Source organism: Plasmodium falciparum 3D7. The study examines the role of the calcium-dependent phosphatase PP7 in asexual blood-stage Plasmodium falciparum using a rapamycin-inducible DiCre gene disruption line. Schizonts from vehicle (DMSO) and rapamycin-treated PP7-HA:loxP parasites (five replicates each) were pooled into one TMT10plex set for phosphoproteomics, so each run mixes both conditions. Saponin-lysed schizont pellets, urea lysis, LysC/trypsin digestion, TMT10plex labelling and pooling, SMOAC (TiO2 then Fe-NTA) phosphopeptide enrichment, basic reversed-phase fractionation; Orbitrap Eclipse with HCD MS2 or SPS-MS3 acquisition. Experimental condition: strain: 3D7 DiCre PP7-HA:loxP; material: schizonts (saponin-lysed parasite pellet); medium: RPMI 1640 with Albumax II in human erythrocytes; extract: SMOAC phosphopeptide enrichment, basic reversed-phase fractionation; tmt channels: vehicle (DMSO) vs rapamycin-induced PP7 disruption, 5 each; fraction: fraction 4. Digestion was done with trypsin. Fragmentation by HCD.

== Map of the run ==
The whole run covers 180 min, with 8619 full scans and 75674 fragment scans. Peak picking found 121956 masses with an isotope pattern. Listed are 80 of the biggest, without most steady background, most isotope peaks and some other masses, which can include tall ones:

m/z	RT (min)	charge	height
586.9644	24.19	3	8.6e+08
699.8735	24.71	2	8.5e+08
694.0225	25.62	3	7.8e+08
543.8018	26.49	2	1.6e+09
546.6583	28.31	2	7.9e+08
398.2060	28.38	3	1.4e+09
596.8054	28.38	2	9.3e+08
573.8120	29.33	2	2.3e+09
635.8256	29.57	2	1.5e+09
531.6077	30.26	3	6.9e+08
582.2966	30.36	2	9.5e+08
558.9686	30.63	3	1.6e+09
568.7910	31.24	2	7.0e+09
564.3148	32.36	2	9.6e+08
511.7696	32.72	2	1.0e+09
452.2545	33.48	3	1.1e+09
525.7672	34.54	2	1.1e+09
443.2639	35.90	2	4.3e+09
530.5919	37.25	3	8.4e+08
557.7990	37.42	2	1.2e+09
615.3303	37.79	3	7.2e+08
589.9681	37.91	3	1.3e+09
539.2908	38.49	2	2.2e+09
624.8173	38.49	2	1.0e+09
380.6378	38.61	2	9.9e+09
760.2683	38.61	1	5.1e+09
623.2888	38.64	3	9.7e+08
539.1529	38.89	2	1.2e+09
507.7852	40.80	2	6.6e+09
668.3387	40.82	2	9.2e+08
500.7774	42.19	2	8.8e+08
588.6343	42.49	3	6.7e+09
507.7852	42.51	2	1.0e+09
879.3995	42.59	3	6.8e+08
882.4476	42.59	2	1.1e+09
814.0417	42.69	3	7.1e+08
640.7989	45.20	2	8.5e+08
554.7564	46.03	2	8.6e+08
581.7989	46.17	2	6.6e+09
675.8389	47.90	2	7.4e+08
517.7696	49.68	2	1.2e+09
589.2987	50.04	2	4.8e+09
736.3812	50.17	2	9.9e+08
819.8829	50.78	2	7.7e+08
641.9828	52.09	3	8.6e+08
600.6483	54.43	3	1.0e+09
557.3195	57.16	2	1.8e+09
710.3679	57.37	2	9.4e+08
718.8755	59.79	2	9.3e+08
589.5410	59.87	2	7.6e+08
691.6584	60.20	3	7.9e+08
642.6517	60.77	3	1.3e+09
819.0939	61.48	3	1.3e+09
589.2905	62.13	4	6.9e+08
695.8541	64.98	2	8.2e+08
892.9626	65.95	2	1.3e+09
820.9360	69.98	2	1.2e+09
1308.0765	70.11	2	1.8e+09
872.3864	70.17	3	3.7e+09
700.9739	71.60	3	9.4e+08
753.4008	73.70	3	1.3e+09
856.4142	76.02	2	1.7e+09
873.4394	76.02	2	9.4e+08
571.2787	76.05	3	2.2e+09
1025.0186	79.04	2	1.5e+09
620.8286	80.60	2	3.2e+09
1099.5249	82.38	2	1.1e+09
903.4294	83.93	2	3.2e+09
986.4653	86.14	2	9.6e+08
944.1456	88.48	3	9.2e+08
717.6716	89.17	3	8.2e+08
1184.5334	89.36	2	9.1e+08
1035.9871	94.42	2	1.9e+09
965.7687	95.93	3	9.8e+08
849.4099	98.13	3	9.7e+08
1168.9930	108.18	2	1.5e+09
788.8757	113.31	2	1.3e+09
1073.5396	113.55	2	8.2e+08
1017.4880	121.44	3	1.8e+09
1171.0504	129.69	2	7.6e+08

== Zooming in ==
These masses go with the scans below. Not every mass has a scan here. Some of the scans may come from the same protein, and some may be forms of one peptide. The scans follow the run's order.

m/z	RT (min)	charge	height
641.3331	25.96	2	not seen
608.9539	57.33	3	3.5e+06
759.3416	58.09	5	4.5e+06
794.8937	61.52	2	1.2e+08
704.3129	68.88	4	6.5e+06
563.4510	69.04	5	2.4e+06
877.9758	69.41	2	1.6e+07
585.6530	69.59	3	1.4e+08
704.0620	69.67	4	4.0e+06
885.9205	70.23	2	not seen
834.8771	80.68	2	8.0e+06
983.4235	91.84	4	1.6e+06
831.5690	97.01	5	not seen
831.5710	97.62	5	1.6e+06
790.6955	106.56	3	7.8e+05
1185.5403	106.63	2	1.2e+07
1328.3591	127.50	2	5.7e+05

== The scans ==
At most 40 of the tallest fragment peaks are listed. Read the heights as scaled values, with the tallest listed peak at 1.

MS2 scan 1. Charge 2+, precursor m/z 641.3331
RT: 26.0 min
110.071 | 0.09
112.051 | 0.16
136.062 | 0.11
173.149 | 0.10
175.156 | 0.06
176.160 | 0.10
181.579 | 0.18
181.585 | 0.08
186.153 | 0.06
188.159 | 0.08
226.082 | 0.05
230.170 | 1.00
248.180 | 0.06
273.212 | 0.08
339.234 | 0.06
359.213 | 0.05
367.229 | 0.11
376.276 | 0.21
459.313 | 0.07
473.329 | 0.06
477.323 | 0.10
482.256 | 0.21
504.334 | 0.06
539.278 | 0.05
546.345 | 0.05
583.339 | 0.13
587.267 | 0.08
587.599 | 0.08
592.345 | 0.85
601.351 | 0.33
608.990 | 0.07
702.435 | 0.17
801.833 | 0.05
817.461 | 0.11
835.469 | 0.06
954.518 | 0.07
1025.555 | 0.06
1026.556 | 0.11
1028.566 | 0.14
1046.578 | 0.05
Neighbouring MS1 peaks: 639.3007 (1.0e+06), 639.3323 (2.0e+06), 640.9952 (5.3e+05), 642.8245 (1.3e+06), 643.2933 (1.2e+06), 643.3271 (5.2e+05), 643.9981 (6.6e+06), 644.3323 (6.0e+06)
Peptide call: [TMT6plex]-HDGVS[Phospho]TK[TMT6plex], 0.85; [TMT6plex]-HDGVST[Phospho]K[TMT6plex], 0.10
Source protein: Protein transport protein SEC7, putative (PF3D7_1442900, Q8IL42)
Assigned peaks, taking the likeliest candidate:
m/z 376.276: y(1) +K[TMT6plex]
m/z 477.323: y(2) +T
m/z 367.229: b(1) +[TMT6plex]-H
m/z 482.256: b(2) +D
m/z 539.278: b(3) +G
m/z 459.313: y(2)-H2O
m/z 546.345: y(3)-H3PO4
m/z 702.435: y(5)-H3PO4
m/z 817.461: y(6)-H3PO4
m/z 339.234: a(1)
m/z 592.345: precursor-H3PO4++
m/z 110.071: H immonium
m/z 230.170: cleaved tag

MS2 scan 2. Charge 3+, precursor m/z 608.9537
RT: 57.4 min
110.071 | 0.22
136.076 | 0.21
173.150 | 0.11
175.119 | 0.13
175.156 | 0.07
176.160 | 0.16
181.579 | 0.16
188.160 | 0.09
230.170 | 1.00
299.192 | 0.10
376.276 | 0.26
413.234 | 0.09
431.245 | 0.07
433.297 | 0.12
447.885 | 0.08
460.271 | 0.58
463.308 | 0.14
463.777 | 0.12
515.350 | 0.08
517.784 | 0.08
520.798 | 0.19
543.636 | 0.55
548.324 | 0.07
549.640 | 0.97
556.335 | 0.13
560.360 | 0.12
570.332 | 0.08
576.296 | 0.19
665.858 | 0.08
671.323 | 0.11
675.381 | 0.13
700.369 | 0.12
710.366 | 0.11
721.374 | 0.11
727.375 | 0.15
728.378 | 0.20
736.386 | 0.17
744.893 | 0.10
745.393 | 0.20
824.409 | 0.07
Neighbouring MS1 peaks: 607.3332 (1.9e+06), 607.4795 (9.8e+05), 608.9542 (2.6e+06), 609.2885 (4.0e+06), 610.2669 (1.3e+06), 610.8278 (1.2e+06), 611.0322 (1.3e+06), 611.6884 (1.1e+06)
Peptide call: [TMT6plex]-S[Phospho]NIS[Phospho]DNLC[Carbamidomethyl]K[TMT6plex]R, 0.99
Source protein: Protein transport protein SEC7, putative (PF3D7_1442900, Q8IL42)
Assigned peaks:
m/z 175.119: y(1) +R
m/z 460.271: y(5)++
m/z 517.784: y(6)++ +D
m/z 515.350: y(2)-NH3
m/z 675.381: y(3)-NH3
m/z 665.858: y(9)-H3PO4++
m/z 413.234: b(2)-H3PO4
m/z 576.296: precursor-H3PO4+++
m/z 230.170: cleaved tag

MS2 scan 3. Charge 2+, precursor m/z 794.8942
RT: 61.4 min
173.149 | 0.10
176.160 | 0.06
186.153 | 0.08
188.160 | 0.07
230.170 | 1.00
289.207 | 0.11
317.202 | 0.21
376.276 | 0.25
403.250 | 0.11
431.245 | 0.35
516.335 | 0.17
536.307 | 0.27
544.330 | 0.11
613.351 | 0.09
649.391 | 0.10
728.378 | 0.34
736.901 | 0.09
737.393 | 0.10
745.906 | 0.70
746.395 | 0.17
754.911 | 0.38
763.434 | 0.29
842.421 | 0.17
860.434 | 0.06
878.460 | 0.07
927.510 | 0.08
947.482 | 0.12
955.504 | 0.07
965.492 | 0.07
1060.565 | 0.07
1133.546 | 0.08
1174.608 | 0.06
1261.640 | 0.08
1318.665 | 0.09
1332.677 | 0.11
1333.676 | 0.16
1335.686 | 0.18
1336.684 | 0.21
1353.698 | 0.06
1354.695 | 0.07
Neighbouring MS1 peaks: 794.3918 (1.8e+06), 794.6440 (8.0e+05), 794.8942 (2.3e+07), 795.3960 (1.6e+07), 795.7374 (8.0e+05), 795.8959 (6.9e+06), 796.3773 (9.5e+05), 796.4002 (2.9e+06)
Peptide call: [TMT6plex]-SNIS[Phospho]DNLC[Carbamidomethyl]K[TMT6plex], 0.99
Source protein: Protein transport protein SEC7, putative (PF3D7_1442900, Q8IL42)
Assigned peaks:
m/z 376.276: y(1) +K[TMT6plex]
m/z 536.307: y(2) +C[Carbamidomethyl]
m/z 649.391: y(3) +L
m/z 763.434: y(4) +N
m/z 878.460: y(5) +D
m/z 317.202: b(1) +[TMT6plex]-S
m/z 431.245: b(2) +N
m/z 544.330: b(3) +I
m/z 947.482: y(6)-H3PO4
m/z 1060.565: y(7)-H3PO4
m/z 1174.608: y(8)-H3PO4
m/z 613.351: b(4)-H3PO4
m/z 728.378: b(5)-H3PO4
m/z 842.421: b(6)-H3PO4
m/z 955.504: b(7)-H3PO4
m/z 289.207: a(1)
m/z 403.250: a(2)
m/z 516.335: a(3)
m/z 745.906: precursor-H3PO4++
m/z 230.170: cleaved tag

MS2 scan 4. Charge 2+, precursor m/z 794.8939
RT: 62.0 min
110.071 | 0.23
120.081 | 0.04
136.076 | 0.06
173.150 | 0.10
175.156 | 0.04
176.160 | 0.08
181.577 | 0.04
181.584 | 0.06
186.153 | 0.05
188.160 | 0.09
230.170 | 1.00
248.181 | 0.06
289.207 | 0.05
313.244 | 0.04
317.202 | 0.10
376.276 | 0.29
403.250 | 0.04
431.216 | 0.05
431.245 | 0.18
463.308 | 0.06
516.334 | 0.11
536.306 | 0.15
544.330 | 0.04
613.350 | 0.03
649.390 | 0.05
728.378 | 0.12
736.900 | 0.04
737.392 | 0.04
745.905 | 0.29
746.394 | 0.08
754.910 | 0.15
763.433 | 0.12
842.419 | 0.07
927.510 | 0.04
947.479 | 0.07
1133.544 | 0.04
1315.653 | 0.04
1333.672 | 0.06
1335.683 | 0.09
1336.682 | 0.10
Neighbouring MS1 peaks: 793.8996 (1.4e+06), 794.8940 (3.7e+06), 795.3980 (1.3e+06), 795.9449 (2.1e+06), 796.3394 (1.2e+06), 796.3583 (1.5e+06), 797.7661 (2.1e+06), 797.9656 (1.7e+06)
The same precursor as scan 3. Shared peaks include scan 3's b(1), b(2), b(3), y(1), y(2), y(3) and y(4).
Peptide call: [TMT6plex]-SNIS[Phospho]DNLC[Carbamidomethyl]K[TMT6plex], 0.99
Source protein: Protein transport protein SEC7, putative (PF3D7_1442900, Q8IL42)
Assigned peaks:
m/z 376.276: y(1) +K[TMT6plex]
m/z 536.306: y(2) +C[Carbamidomethyl]
m/z 649.390: y(3) +L
m/z 763.433: y(4) +N
m/z 317.202: b(1) +[TMT6plex]-S
m/z 431.245: b(2) +N
m/z 544.330: b(3) +I
m/z 431.216: y(5)-NH3++
m/z 947.479: y(6)-H3PO4
m/z 613.350: b(4)-H3PO4
m/z 728.378: b(5)-H3PO4
m/z 842.419: b(6)-H3PO4
m/z 289.207: a(1)
m/z 403.250: a(2)
m/z 516.334: a(3)
m/z 745.905: precursor-H3PO4++
m/z 230.170: cleaved tag

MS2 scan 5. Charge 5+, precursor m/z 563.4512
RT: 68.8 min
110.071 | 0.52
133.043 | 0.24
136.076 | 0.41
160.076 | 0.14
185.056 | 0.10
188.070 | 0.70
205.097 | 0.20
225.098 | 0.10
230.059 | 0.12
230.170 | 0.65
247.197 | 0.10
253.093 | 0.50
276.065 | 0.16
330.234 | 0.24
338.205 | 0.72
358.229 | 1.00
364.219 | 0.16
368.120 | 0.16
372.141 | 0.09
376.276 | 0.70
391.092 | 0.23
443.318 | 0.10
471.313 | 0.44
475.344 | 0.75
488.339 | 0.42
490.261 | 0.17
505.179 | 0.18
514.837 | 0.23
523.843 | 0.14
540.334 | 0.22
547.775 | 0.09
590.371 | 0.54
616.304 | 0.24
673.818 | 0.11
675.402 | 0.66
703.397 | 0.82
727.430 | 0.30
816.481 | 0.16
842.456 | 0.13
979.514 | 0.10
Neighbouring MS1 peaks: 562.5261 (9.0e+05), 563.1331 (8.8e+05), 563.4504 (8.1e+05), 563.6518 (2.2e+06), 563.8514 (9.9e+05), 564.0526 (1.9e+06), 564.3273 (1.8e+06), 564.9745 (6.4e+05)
Peptide call: [TMT6plex]-QIS[Phospho]YLC[Carbamidomethyl]DDYDHDHDHDVK[TMT6plex], 0.99
Source protein: Protein transport protein SEC7, putative (PF3D7_1442900, Q8IL42)
Assigned peaks:
m/z 376.276: y(1) +K[TMT6plex]
m/z 475.344: y(2) +V
m/z 590.371: y(3) +D
m/z 727.430: y(4) +H
m/z 364.219: y(4)++
m/z 842.456: y(5) +D
m/z 979.514: y(6) +H
m/z 490.261: y(6)++
m/z 547.775: y(7)++ +D
m/z 616.304: y(8)++ +H
m/z 673.818: y(9)++ +D
m/z 358.229: b(1) +[TMT6plex]-Q
m/z 471.313: b(2) +I
m/z 540.334: b(3)-H3PO4
m/z 703.397: b(4)-H3PO4
m/z 816.481: b(5)-H3PO4
m/z 330.234: a(1)
m/z 443.318: a(2)
m/z 225.098: internal-DH-CO
m/z 253.093: internal-DH
m/z 276.065: internal-C[Carbamidomethyl]D
m/z 368.120: internal-DHD
m/z 391.092: internal-C[Carbamidomethyl]DD
m/z 505.179: internal-DHDH
m/z 110.071: H immonium
m/z 133.043: C(cam) immonium
m/z 136.076: Y immonium
m/z 230.170: cleaved tag

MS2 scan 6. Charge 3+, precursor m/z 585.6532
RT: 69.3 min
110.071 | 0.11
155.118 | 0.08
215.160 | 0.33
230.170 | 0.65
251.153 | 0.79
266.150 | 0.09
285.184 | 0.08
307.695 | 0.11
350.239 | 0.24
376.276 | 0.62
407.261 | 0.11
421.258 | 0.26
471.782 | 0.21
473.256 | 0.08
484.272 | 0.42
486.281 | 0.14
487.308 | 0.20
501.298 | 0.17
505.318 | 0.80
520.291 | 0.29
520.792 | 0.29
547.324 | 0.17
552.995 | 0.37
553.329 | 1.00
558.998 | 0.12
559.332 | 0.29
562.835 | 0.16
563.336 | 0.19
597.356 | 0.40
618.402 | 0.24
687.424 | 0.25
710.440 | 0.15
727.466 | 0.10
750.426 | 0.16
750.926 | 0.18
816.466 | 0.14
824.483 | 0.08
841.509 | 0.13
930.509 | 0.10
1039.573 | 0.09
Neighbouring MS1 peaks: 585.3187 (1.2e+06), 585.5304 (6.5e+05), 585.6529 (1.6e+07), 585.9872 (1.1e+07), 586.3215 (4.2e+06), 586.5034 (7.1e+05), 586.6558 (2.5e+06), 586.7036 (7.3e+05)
Peptide call: [TMT6plex]-RDIINES[Phospho]IEK[TMT6plex], 0.99
Source protein: Protein transport protein SEC7, putative (PF3D7_1442900, Q8IL42)
Assigned peaks:
m/z 376.276: y(1) +K[TMT6plex]
m/z 505.318: y(2) +E
m/z 618.402: y(3) +I
m/z 501.298: b(2) +[TMT6plex]-RD
m/z 251.153: b(2)++
m/z 307.695: b(3)++ +I
m/z 727.466: b(4) +I
m/z 841.509: b(5) +N
m/z 421.258: b(5)++
m/z 487.308: y(2)-H2O
m/z 687.424: y(4)-H3PO4
m/z 816.466: y(5)-H3PO4
m/z 930.509: y(6)-H3PO4
m/z 484.272: b(2)-NH3
m/z 597.356: b(3)-NH3
m/z 710.440: b(4)-NH3
m/z 824.483: b(5)-NH3
m/z 1039.573: b(7)-H3PO4
m/z 520.291: b(7)-H3PO4++
m/z 552.995: precursor-H3PO4+++
m/z 230.170: cleaved tag
m/z 520.792: b(7)-H3PO4++ M+1

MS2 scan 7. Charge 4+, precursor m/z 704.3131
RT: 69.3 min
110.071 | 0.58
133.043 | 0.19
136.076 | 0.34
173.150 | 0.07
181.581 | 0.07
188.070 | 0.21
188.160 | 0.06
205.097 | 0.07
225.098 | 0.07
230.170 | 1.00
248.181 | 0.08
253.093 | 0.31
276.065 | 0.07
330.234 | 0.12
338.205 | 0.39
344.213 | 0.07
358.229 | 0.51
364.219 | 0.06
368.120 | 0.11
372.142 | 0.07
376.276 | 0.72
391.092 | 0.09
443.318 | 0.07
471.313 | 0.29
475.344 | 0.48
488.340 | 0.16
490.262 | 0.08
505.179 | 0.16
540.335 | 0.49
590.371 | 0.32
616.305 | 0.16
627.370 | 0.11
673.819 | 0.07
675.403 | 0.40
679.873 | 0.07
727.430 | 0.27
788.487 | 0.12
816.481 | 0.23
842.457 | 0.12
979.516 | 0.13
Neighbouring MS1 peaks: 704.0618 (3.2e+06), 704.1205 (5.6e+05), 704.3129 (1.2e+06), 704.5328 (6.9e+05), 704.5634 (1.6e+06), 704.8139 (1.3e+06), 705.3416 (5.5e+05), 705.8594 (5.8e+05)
Peptide call: [TMT6plex]-QIS[Phospho]YLC[Carbamidomethyl]DDYDHDHDHDVK[TMT6plex] at M+1, 0.98
Source protein: Protein transport protein SEC7, putative (PF3D7_1442900, Q8IL42)
Assigned peaks:
m/z 376.276: y(1) +K[TMT6plex]
m/z 475.344: y(2) +V
m/z 590.371: y(3) +D
m/z 727.430: y(4) +H
m/z 364.219: y(4)++
m/z 842.457: y(5) +D
m/z 979.516: y(6) +H
m/z 490.262: y(6)++
m/z 616.305: y(8)++ +HD
m/z 673.819: y(9)++ +D
m/z 358.229: b(1) +[TMT6plex]-Q
m/z 471.313: b(2) +I
m/z 540.335: b(3)-H3PO4
m/z 816.481: b(5)-H3PO4
m/z 330.234: a(1)
m/z 443.318: a(2)
m/z 225.098: internal-DH-CO
m/z 253.093: internal-DH
m/z 276.065: internal-C[Carbamidomethyl]D
m/z 368.120: internal-DHD
m/z 391.092: internal-C[Carbamidomethyl]DD
m/z 505.179: internal-DHDH
m/z 110.071: H immonium
m/z 133.043: C(cam) immonium
m/z 136.076: Y immonium
m/z 230.170: cleaved tag

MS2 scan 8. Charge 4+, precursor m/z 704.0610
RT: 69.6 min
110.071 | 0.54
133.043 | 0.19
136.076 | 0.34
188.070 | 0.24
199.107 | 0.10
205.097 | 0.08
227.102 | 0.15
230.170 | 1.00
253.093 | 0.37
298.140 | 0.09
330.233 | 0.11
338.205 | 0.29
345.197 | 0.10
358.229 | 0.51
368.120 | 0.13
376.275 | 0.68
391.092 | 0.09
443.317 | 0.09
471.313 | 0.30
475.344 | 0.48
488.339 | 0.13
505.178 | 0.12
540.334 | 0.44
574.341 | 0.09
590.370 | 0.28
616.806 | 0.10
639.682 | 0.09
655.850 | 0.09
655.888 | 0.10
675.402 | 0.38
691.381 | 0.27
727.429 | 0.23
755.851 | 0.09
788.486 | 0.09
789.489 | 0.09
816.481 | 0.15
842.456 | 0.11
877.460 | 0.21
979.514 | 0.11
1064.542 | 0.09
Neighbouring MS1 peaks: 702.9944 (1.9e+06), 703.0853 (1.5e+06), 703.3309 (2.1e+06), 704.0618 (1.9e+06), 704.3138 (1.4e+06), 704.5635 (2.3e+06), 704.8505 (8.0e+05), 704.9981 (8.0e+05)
Same neutral mass as scan 5, at another charge. Shared peaks include scan 5's b(1), b(2), y(1), y(2), y(3), y(4), y(5) and y(6).
Peptide call: [TMT6plex]-QIS[Phospho]YLC[Carbamidomethyl]DDYDHDHDHDVK[TMT6plex], 0.98
Source protein: Protein transport protein SEC7, putative (PF3D7_1442900, Q8IL42)
Assigned peaks:
m/z 376.275: y(1) +K[TMT6plex]
m/z 475.344: y(2) +V
m/z 590.370: y(3) +D
m/z 727.429: y(4) +H
m/z 842.456: y(5) +D
m/z 979.514: y(6) +H
m/z 358.229: b(1) +[TMT6plex]-Q
m/z 471.313: b(2) +I
m/z 540.334: b(3)-H3PO4
m/z 816.481: b(5)-H3PO4
m/z 330.233: a(1)
m/z 443.317: a(2)
m/z 253.093: internal-DH
m/z 368.120: internal-DHD
m/z 391.092: internal-C[Carbamidomethyl]DD
m/z 505.178: internal-DHDH
m/z 110.071: H immonium
m/z 133.043: C(cam) immonium
m/z 136.076: Y immonium
m/z 230.170: cleaved tag

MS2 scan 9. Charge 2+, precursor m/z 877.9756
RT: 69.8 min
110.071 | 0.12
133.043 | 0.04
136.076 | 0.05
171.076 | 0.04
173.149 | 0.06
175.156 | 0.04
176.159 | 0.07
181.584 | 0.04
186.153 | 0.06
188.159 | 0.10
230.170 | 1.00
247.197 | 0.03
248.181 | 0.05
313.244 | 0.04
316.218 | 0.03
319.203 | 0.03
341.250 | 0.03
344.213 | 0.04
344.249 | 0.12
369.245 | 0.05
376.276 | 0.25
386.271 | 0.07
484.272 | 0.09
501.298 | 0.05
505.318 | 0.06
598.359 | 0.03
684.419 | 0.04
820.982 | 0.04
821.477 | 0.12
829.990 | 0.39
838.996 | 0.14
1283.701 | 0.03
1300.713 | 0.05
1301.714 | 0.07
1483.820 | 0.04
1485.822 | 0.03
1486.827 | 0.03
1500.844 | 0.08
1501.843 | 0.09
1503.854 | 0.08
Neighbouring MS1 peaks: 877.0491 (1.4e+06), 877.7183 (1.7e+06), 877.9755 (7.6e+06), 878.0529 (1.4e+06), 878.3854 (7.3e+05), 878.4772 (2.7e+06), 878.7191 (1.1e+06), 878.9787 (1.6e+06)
Same neutral mass as scan 6, in a different charge state. Shared peaks include that scan's b(2), y(1) and y(2).
Peptide call: [TMT6plex]-RDIINES[Phospho]IEK[TMT6plex], 0.90
Source protein: Protein transport protein SEC7, putative (PF3D7_1442900, Q8IL42)
Assigned peaks:
m/z 376.276: y(1) +K[TMT6plex]
m/z 505.318: y(2) +E
m/z 386.271: b(1) +[TMT6plex]-R
m/z 501.298: b(2) +D
m/z 484.272: b(2)-NH3
m/z 230.170: cleaved tag

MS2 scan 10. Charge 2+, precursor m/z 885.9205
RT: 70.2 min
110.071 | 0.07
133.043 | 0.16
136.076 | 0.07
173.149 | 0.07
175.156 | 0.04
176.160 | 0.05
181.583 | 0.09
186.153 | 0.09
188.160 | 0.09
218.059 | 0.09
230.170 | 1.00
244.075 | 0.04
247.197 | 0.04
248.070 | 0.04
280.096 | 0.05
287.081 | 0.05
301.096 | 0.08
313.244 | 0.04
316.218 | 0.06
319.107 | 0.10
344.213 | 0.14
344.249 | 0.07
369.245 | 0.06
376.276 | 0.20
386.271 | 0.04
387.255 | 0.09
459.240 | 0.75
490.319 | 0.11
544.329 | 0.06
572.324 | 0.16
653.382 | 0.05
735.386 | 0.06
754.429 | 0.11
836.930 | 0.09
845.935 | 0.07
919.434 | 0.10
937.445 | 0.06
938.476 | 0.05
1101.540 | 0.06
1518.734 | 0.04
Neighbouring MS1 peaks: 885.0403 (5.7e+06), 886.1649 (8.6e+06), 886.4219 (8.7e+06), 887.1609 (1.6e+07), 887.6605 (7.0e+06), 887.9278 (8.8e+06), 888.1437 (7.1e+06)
Peptide call: [TMT6plex]-NDIYS[Phospho]DTYNK[TMT6plex], 0.85; [TMT6plex]-NDIYSDT[Phospho]YNK[TMT6plex], 0.15
Source protein: Protein transport protein SEC7, putative (PF3D7_1442900, Q8IL42)
Assigned peaks, taking the likeliest candidate:
m/z 376.276: y(1) +K[TMT6plex]
m/z 490.319: y(2) +N
m/z 653.382: y(3) +Y
m/z 754.429: y(4) +T
m/z 344.213: b(1) +[TMT6plex]-N
m/z 459.240: b(2) +D
m/z 572.324: b(3) +I
m/z 735.386: b(4) +Y
m/z 938.476: y(6)-H3PO4
m/z 1101.540: y(7)-H3PO4
m/z 919.434: b(6)-H3PO4
m/z 316.218: a(1)
m/z 544.329: a(3)
m/z 836.930: precursor-H3PO4++
m/z 136.076: Y immonium
m/z 230.170: cleaved tag

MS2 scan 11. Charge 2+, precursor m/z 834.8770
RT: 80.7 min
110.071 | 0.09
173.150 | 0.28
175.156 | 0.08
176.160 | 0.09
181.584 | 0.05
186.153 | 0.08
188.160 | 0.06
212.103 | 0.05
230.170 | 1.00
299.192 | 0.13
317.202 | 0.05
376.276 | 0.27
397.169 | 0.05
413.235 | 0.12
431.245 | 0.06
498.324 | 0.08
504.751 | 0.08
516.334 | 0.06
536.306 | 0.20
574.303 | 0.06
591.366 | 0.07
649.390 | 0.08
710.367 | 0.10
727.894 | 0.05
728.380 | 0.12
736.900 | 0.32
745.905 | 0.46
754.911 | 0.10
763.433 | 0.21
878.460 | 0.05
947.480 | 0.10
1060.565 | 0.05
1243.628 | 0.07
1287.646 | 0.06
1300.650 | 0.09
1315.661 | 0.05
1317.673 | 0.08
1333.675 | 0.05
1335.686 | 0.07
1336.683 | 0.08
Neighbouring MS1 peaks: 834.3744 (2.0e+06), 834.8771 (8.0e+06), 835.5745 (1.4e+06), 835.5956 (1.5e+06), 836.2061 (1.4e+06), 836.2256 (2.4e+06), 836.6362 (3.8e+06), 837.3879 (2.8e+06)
Against scan 3, this peptide measures about 79.97 Da heavier. The peaks in common include scan 3's y(1), y(2), y(3), y(4) and y(5). Shifted by that mass: scan 3's b(1) to 397.169.
Peptide call: [TMT6plex]-S[Phospho]NIS[Phospho]DNLC[Carbamidomethyl]K[TMT6plex], 0.99
Source protein: Protein transport protein SEC7, putative (PF3D7_1442900, Q8IL42)
Assigned peaks:
m/z 376.276: y(1) +K[TMT6plex]
m/z 536.306: y(2) +C[Carbamidomethyl]
m/z 649.390: y(3) +L
m/z 763.433: y(4) +N
m/z 878.460: y(5) +D
m/z 397.169: b(1) +[TMT6plex]-S[Phospho]
m/z 947.480: y(6)-H3PO4
m/z 1060.565: y(7)-H3PO4
m/z 413.235: b(2)-H3PO4
m/z 230.170: cleaved tag

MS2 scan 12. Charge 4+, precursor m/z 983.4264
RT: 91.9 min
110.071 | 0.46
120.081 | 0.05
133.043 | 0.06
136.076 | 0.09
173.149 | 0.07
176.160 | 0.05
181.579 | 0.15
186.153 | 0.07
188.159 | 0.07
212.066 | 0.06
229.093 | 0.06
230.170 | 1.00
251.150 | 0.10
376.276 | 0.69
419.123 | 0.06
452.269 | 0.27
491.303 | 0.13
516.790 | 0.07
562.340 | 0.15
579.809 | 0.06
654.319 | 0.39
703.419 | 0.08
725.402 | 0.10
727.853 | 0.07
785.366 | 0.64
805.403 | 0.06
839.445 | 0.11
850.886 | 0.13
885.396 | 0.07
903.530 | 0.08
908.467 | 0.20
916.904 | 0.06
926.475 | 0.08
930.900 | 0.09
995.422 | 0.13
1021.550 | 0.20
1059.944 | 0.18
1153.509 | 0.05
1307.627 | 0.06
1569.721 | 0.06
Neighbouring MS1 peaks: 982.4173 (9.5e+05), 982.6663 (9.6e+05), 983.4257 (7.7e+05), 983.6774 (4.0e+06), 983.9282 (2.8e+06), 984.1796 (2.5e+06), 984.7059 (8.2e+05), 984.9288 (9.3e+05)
Peptide call: [TMT6plex]-SNK[TMT6plex]DEC[Carbamidomethyl]DFDMC[Carbamidomethyl]EEVNNNDHLS[Phospho]NYADK[TMT6plex], 0.99
Source protein: Reticulocyte-binding protein homolog 2b (RH2b, C0H5F4)
Assigned peaks:
m/z 376.276: y(1) +K[TMT6plex]
m/z 491.303: y(2) +D
m/z 562.340: y(3) +A
m/z 725.402: y(4) +Y
m/z 839.445: y(5) +N
m/z 903.530: b(4)
m/z 452.269: b(4)++
m/z 516.790: b(5)++ +E
m/z 1307.627: b(7) +C[Carbamidomethyl]D
m/z 654.319: b(7)++
m/z 727.853: b(8)++ +F
m/z 1569.721: b(9) +D
m/z 785.366: b(9)++
m/z 850.886: b(10)++ +M
m/z 930.900: b(11)++ +C[Carbamidomethyl]
m/z 995.422: b(12)++ +E
m/z 1059.944: b(13)++ +E
m/z 908.467: y(6)-H3PO4
m/z 1021.550: y(7)-H3PO4
m/z 579.809: y(8)-H3PO4++
m/z 229.093: internal-NN
m/z 251.150: internal-HL
m/z 419.123: internal-C[Carbamidomethyl]EE
m/z 110.071: H immonium
m/z 120.081: F immonium
m/z 133.043: C(cam) immonium
m/z 136.076: Y immonium
m/z 230.170: cleaved tag

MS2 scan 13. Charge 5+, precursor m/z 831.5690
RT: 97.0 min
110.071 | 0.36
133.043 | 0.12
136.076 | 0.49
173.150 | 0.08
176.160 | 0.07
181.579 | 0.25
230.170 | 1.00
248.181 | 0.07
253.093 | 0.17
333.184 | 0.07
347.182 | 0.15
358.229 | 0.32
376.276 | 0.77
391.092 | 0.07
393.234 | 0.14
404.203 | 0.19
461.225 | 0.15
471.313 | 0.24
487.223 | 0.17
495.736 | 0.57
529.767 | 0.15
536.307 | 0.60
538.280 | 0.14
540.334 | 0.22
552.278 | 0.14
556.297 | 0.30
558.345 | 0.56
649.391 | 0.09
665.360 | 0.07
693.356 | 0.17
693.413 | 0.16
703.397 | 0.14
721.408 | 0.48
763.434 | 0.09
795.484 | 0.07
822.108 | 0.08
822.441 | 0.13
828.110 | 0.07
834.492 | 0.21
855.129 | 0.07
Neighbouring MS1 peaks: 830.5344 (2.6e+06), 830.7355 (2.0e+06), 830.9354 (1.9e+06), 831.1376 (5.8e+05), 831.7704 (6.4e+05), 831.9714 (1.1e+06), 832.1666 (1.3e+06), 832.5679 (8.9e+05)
Peptide call: [TMT6plex]-QISYLC[Carbamidomethyl]DDYDHDHDHDVK[TMT6plex]S[Phospho]NIS[Phospho]DNLC[Carbamidomethyl]K[TMT6plex], 0.45; [TMT6plex]-QISYLC[Carbamidomethyl]DDY[Phospho]DHDHDHDVK[TMT6plex]SNIS[Phospho]DNLC[Carbamidomethyl]K[TMT6plex], 0.30; [TMT6plex]-QISYLC[Carbamidomethyl]DDY[Phospho]DHDHDHDVK[TMT6plex]S[Phospho]NISDNLC[Carbamidomethyl]K[TMT6plex], 0.15
Source protein: Protein transport protein SEC7, putative (PF3D7_1442900, Q8IL42)
Assigned peaks, taking the likeliest candidate:
m/z 376.276: y(1) +K[TMT6plex]
m/z 536.307: y(2) +C[Carbamidomethyl]
m/z 649.391: y(3) +L
m/z 763.434: y(4) +N
m/z 358.229: b(1) +[TMT6plex]-Q
m/z 471.313: b(2) +I
m/z 558.345: b(3) +S
m/z 721.408: b(4) +Y
m/z 834.492: b(5) +L
m/z 540.334: b(3)-H2O
m/z 703.397: b(4)-H2O
m/z 693.413: a(4)
m/z 253.093: internal-DH
m/z 391.092: internal-C[Carbamidomethyl]DD
m/z 110.071: H immonium
m/z 133.043: C(cam) immonium
m/z 136.076: Y immonium
m/z 230.170: cleaved tag

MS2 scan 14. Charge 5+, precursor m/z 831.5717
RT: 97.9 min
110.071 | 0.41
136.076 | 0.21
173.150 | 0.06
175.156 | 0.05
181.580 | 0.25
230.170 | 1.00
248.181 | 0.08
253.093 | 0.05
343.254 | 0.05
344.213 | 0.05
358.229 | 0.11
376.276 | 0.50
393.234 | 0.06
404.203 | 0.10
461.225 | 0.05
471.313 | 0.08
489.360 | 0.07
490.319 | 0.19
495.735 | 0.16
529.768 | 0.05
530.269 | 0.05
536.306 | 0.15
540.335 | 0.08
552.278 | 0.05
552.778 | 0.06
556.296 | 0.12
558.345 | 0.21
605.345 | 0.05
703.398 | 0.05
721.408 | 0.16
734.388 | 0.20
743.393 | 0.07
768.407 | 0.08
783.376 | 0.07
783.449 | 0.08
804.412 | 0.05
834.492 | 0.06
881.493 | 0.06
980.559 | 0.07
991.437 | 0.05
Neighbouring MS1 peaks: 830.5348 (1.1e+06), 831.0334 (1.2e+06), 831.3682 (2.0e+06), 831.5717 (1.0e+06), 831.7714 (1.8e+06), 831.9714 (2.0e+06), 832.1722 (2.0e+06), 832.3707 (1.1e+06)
Peptide call: [TMT6plex]-QISYLC[Carbamidomethyl]DDYDHDHDHDVK[TMT6plex]S[Phospho]NIS[Phospho]DNLC[Carbamidomethyl]K[TMT6plex], 0.40; [TMT6plex]-QISYLC[Carbamidomethyl]DDY[Phospho]DHDHDHDVK[TMT6plex]SNIS[Phospho]DNLC[Carbamidomethyl]K[TMT6plex], 0.25; [TMT6plex]-QISYLC[Carbamidomethyl]DDY[Phospho]DHDHDHDVK[TMT6plex]S[Phospho]NISDNLC[Carbamidomethyl]K[TMT6plex], 0.20
Source protein: Protein transport protein SEC7, putative (PF3D7_1442900, Q8IL42)
Assigned peaks, taking the likeliest candidate:
m/z 376.276: y(1) +K[TMT6plex]
m/z 536.306: y(2) +C[Carbamidomethyl]
m/z 358.229: b(1) +[TMT6plex]-Q
m/z 471.313: b(2) +I
m/z 558.345: b(3) +S
m/z 721.408: b(4) +Y
m/z 834.492: b(5) +L
m/z 540.335: b(3)-H2O
m/z 703.398: b(4)-H2O
m/z 110.071: H immonium
m/z 136.076: Y immonium
m/z 230.170: cleaved tag

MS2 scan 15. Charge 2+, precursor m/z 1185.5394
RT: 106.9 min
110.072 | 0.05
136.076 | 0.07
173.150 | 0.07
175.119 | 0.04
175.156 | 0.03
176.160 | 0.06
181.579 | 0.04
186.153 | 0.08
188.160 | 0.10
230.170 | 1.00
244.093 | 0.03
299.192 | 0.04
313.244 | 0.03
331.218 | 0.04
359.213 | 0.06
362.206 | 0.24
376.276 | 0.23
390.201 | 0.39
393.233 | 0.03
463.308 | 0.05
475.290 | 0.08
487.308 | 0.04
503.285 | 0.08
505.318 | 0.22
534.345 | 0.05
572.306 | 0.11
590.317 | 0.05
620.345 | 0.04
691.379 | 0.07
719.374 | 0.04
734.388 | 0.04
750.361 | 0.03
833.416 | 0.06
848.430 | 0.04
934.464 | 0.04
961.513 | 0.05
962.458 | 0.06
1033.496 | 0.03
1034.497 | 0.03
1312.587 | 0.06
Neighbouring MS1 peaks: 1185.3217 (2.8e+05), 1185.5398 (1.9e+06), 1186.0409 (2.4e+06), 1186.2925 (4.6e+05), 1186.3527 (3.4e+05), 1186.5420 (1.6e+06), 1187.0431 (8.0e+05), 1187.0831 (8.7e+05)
Peptide call: [TMT6plex]-C[Carbamidomethyl]IS[Phospho]FNEAYDLNNDEK[TMT6plex], 0.99
Source protein: Protein transport protein SEC7, putative (PF3D7_1442900, Q8IL42)
Assigned peaks:
m/z 376.276: y(1) +K[TMT6plex]
m/z 505.318: y(2) +E
m/z 620.345: y(3) +D
m/z 734.388: y(4) +N
m/z 848.430: y(5) +N
m/z 961.513: y(6) +L
m/z 390.201: b(1) +[TMT6plex]-C[Carbamidomethyl]
m/z 503.285: b(2) +I
m/z 487.308: y(2)-H2O
m/z 572.306: b(3)-H3PO4
m/z 719.374: b(4)-H3PO4
m/z 833.416: b(5)-H3PO4
m/z 962.458: b(6)-H3PO4
m/z 1033.496: b(7)-H3PO4
m/z 362.206: a(1)
m/z 475.290: a(2)
m/z 244.093: internal-NE
m/z 136.076: Y immonium
m/z 230.170: cleaved tag
m/z 1034.497: b(7)-H3PO4 M+1

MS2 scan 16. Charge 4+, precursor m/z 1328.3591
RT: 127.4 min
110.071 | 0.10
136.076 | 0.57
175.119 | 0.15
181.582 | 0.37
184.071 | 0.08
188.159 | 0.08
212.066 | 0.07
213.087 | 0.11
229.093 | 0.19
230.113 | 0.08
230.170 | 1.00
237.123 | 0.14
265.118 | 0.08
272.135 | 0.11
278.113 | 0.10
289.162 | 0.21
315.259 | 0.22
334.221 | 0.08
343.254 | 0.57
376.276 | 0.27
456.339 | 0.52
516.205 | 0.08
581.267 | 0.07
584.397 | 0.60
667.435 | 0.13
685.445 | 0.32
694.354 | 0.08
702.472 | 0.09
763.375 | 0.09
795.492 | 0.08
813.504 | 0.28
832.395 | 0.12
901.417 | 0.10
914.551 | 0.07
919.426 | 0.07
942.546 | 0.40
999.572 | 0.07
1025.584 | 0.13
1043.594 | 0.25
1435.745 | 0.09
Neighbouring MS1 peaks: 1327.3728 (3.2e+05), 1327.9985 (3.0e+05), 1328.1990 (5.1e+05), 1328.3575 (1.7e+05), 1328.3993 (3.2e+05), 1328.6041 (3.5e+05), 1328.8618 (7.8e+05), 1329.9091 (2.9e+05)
Peptide call: [TMT6plex]-IIQTQETYNNIDTNNAIIDSEAM[Oxidation]HK[TMT6plex]DDDIIEYSS[Phospho]S[Phospho]LYENR, 0.15; [TMT6plex]-IIQTQETYNNIDTNNAIIDSEAM[Oxidation]HK[TMT6plex]DDDIIEYS[Phospho]SS[Phospho]LYENR, 0.15; [TMT6plex]-IIQTQETYNNIDTNNAIIDS[Phospho]EAM[Oxidation]HK[TMT6plex]DDDIIEYSSS[Phospho]LYENR, 0.15; [TMT6plex]-IIQTQETYNNIDTNNAIIDSEAM[Oxidation]HK[TMT6plex]DDDIIEY[Phospho]SSS[Phospho]LYENR, 0.10
Source protein: Protein transport protein SEC7, putative (PF3D7_1442900, Q8IL42), if the peptide is right
Assigned peaks, taking the likeliest candidate:
m/z 175.119: y(1) +R
m/z 289.162: y(2) +N
m/z 581.267: y(4) +YE
m/z 694.354: y(5) +L
m/z 343.254: b(1) +[TMT6plex]-I
m/z 456.339: b(2) +I
m/z 584.397: b(3) +Q
m/z 685.445: b(4) +T
m/z 813.504: b(5) +Q
m/z 942.546: b(6) +E
m/z 1043.594: b(7) +T
m/z 272.135: y(2)-NH3
m/z 763.375: y(6)-H3PO4
m/z 667.435: b(4)-H2O
m/z 795.492: b(5)-H2O
m/z 1025.584: b(7)-H2O
m/z 315.259: a(1)
m/z 914.551: a(6)
m/z 229.093: internal-NN
m/z 230.113: internal-QT
m/z 237.123: internal-TY-CO
m/z 265.118: internal-TY
m/z 278.113: internal-YN
m/z 110.071: H immonium
m/z 136.076: Y immonium
m/z 230.170: cleaved tag

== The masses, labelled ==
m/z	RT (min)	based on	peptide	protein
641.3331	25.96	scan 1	[TMT6plex]-HDGVS[Phospho]TK[TMT6plex] (site uncertain)	Protein transport protein SEC7, putative (Q8IL42)
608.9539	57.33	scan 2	[TMT6plex]-S[Phospho]NIS[Phospho]DNLC[Carbamidomethyl]K[TMT6plex]R	Protein transport protein SEC7, putative (Q8IL42)
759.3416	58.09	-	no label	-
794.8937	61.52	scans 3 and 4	[TMT6plex]-SNIS[Phospho]DNLC[Carbamidomethyl]K[TMT6plex]	Protein transport protein SEC7, putative (Q8IL42)
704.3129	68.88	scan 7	[TMT6plex]-QIS[Phospho]YLC[Carbamidomethyl]DDYDHDHDHDVK[TMT6plex] at M+1	Protein transport protein SEC7, putative (Q8IL42)
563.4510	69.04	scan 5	[TMT6plex]-QIS[Phospho]YLC[Carbamidomethyl]DDYDHDHDHDVK[TMT6plex]	Protein transport protein SEC7, putative (Q8IL42)
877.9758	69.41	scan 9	[TMT6plex]-RDIINES[Phospho]IEK[TMT6plex]	Protein transport protein SEC7, putative (Q8IL42)
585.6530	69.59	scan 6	[TMT6plex]-RDIINES[Phospho]IEK[TMT6plex]	Protein transport protein SEC7, putative (Q8IL42)
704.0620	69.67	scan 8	[TMT6plex]-QIS[Phospho]YLC[Carbamidomethyl]DDYDHDHDHDVK[TMT6plex]	Protein transport protein SEC7, putative (Q8IL42)
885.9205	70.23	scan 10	[TMT6plex]-NDIYS[Phospho]DTYNK[TMT6plex] (site uncertain)	Protein transport protein SEC7, putative (Q8IL42)
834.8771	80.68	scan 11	[TMT6plex]-S[Phospho]NIS[Phospho]DNLC[Carbamidomethyl]K[TMT6plex]	Protein transport protein SEC7, putative (Q8IL42)
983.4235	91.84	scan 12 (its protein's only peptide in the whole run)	[TMT6plex]-SNK[TMT6plex]DEC[Carbamidomethyl]DFDMC[Carbamidomethyl]EEVNNNDHLS[Phospho]NYADK[TMT6plex]	RH2b (rests on one peptide)
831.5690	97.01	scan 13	[TMT6plex]-QISYLC[Carbamidomethyl]DDYDHDHDHDVK[TMT6plex]S[Phospho]NIS[Phospho]DNLC[Carbamidomethyl]K[TMT6plex] (site uncertain)	Protein transport protein SEC7, putative (Q8IL42)
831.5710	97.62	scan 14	[TMT6plex]-QISYLC[Carbamidomethyl]DDYDHDHDHDVK[TMT6plex]S[Phospho]NIS[Phospho]DNLC[Carbamidomethyl]K[TMT6plex] (site uncertain)	Protein transport protein SEC7, putative (Q8IL42)
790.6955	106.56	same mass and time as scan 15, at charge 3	[TMT6plex]-C[Carbamidomethyl]IS[Phospho]FNEAYDLNNDEK[TMT6plex]	Protein transport protein SEC7, putative (Q8IL42)
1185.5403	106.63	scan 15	[TMT6plex]-C[Carbamidomethyl]IS[Phospho]FNEAYDLNNDEK[TMT6plex]	Protein transport protein SEC7, putative (Q8IL42)
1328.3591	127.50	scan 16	[TMT6plex]-IIQTQETYNNIDTNNAIIDSEAM[Oxidation]HK[TMT6plex]DDDIIEYSS[Phospho]S[Phospho]LYENR (only a guess)	Protein transport protein SEC7, putative (Q8IL42), if the peptide is right

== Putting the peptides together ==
- Scans 1, 2, 3, 4, 5, 6, 7, 8, 9, 10, 11, 13, 14 and 15: 8 peptides of Protein transport protein SEC7, putative (PF3D7_1442900, Q8IL42). These scans cover residues 13-27, 165-201, 211-217 and 738-747 of its 3384 residues. Scan 16 may belong here too.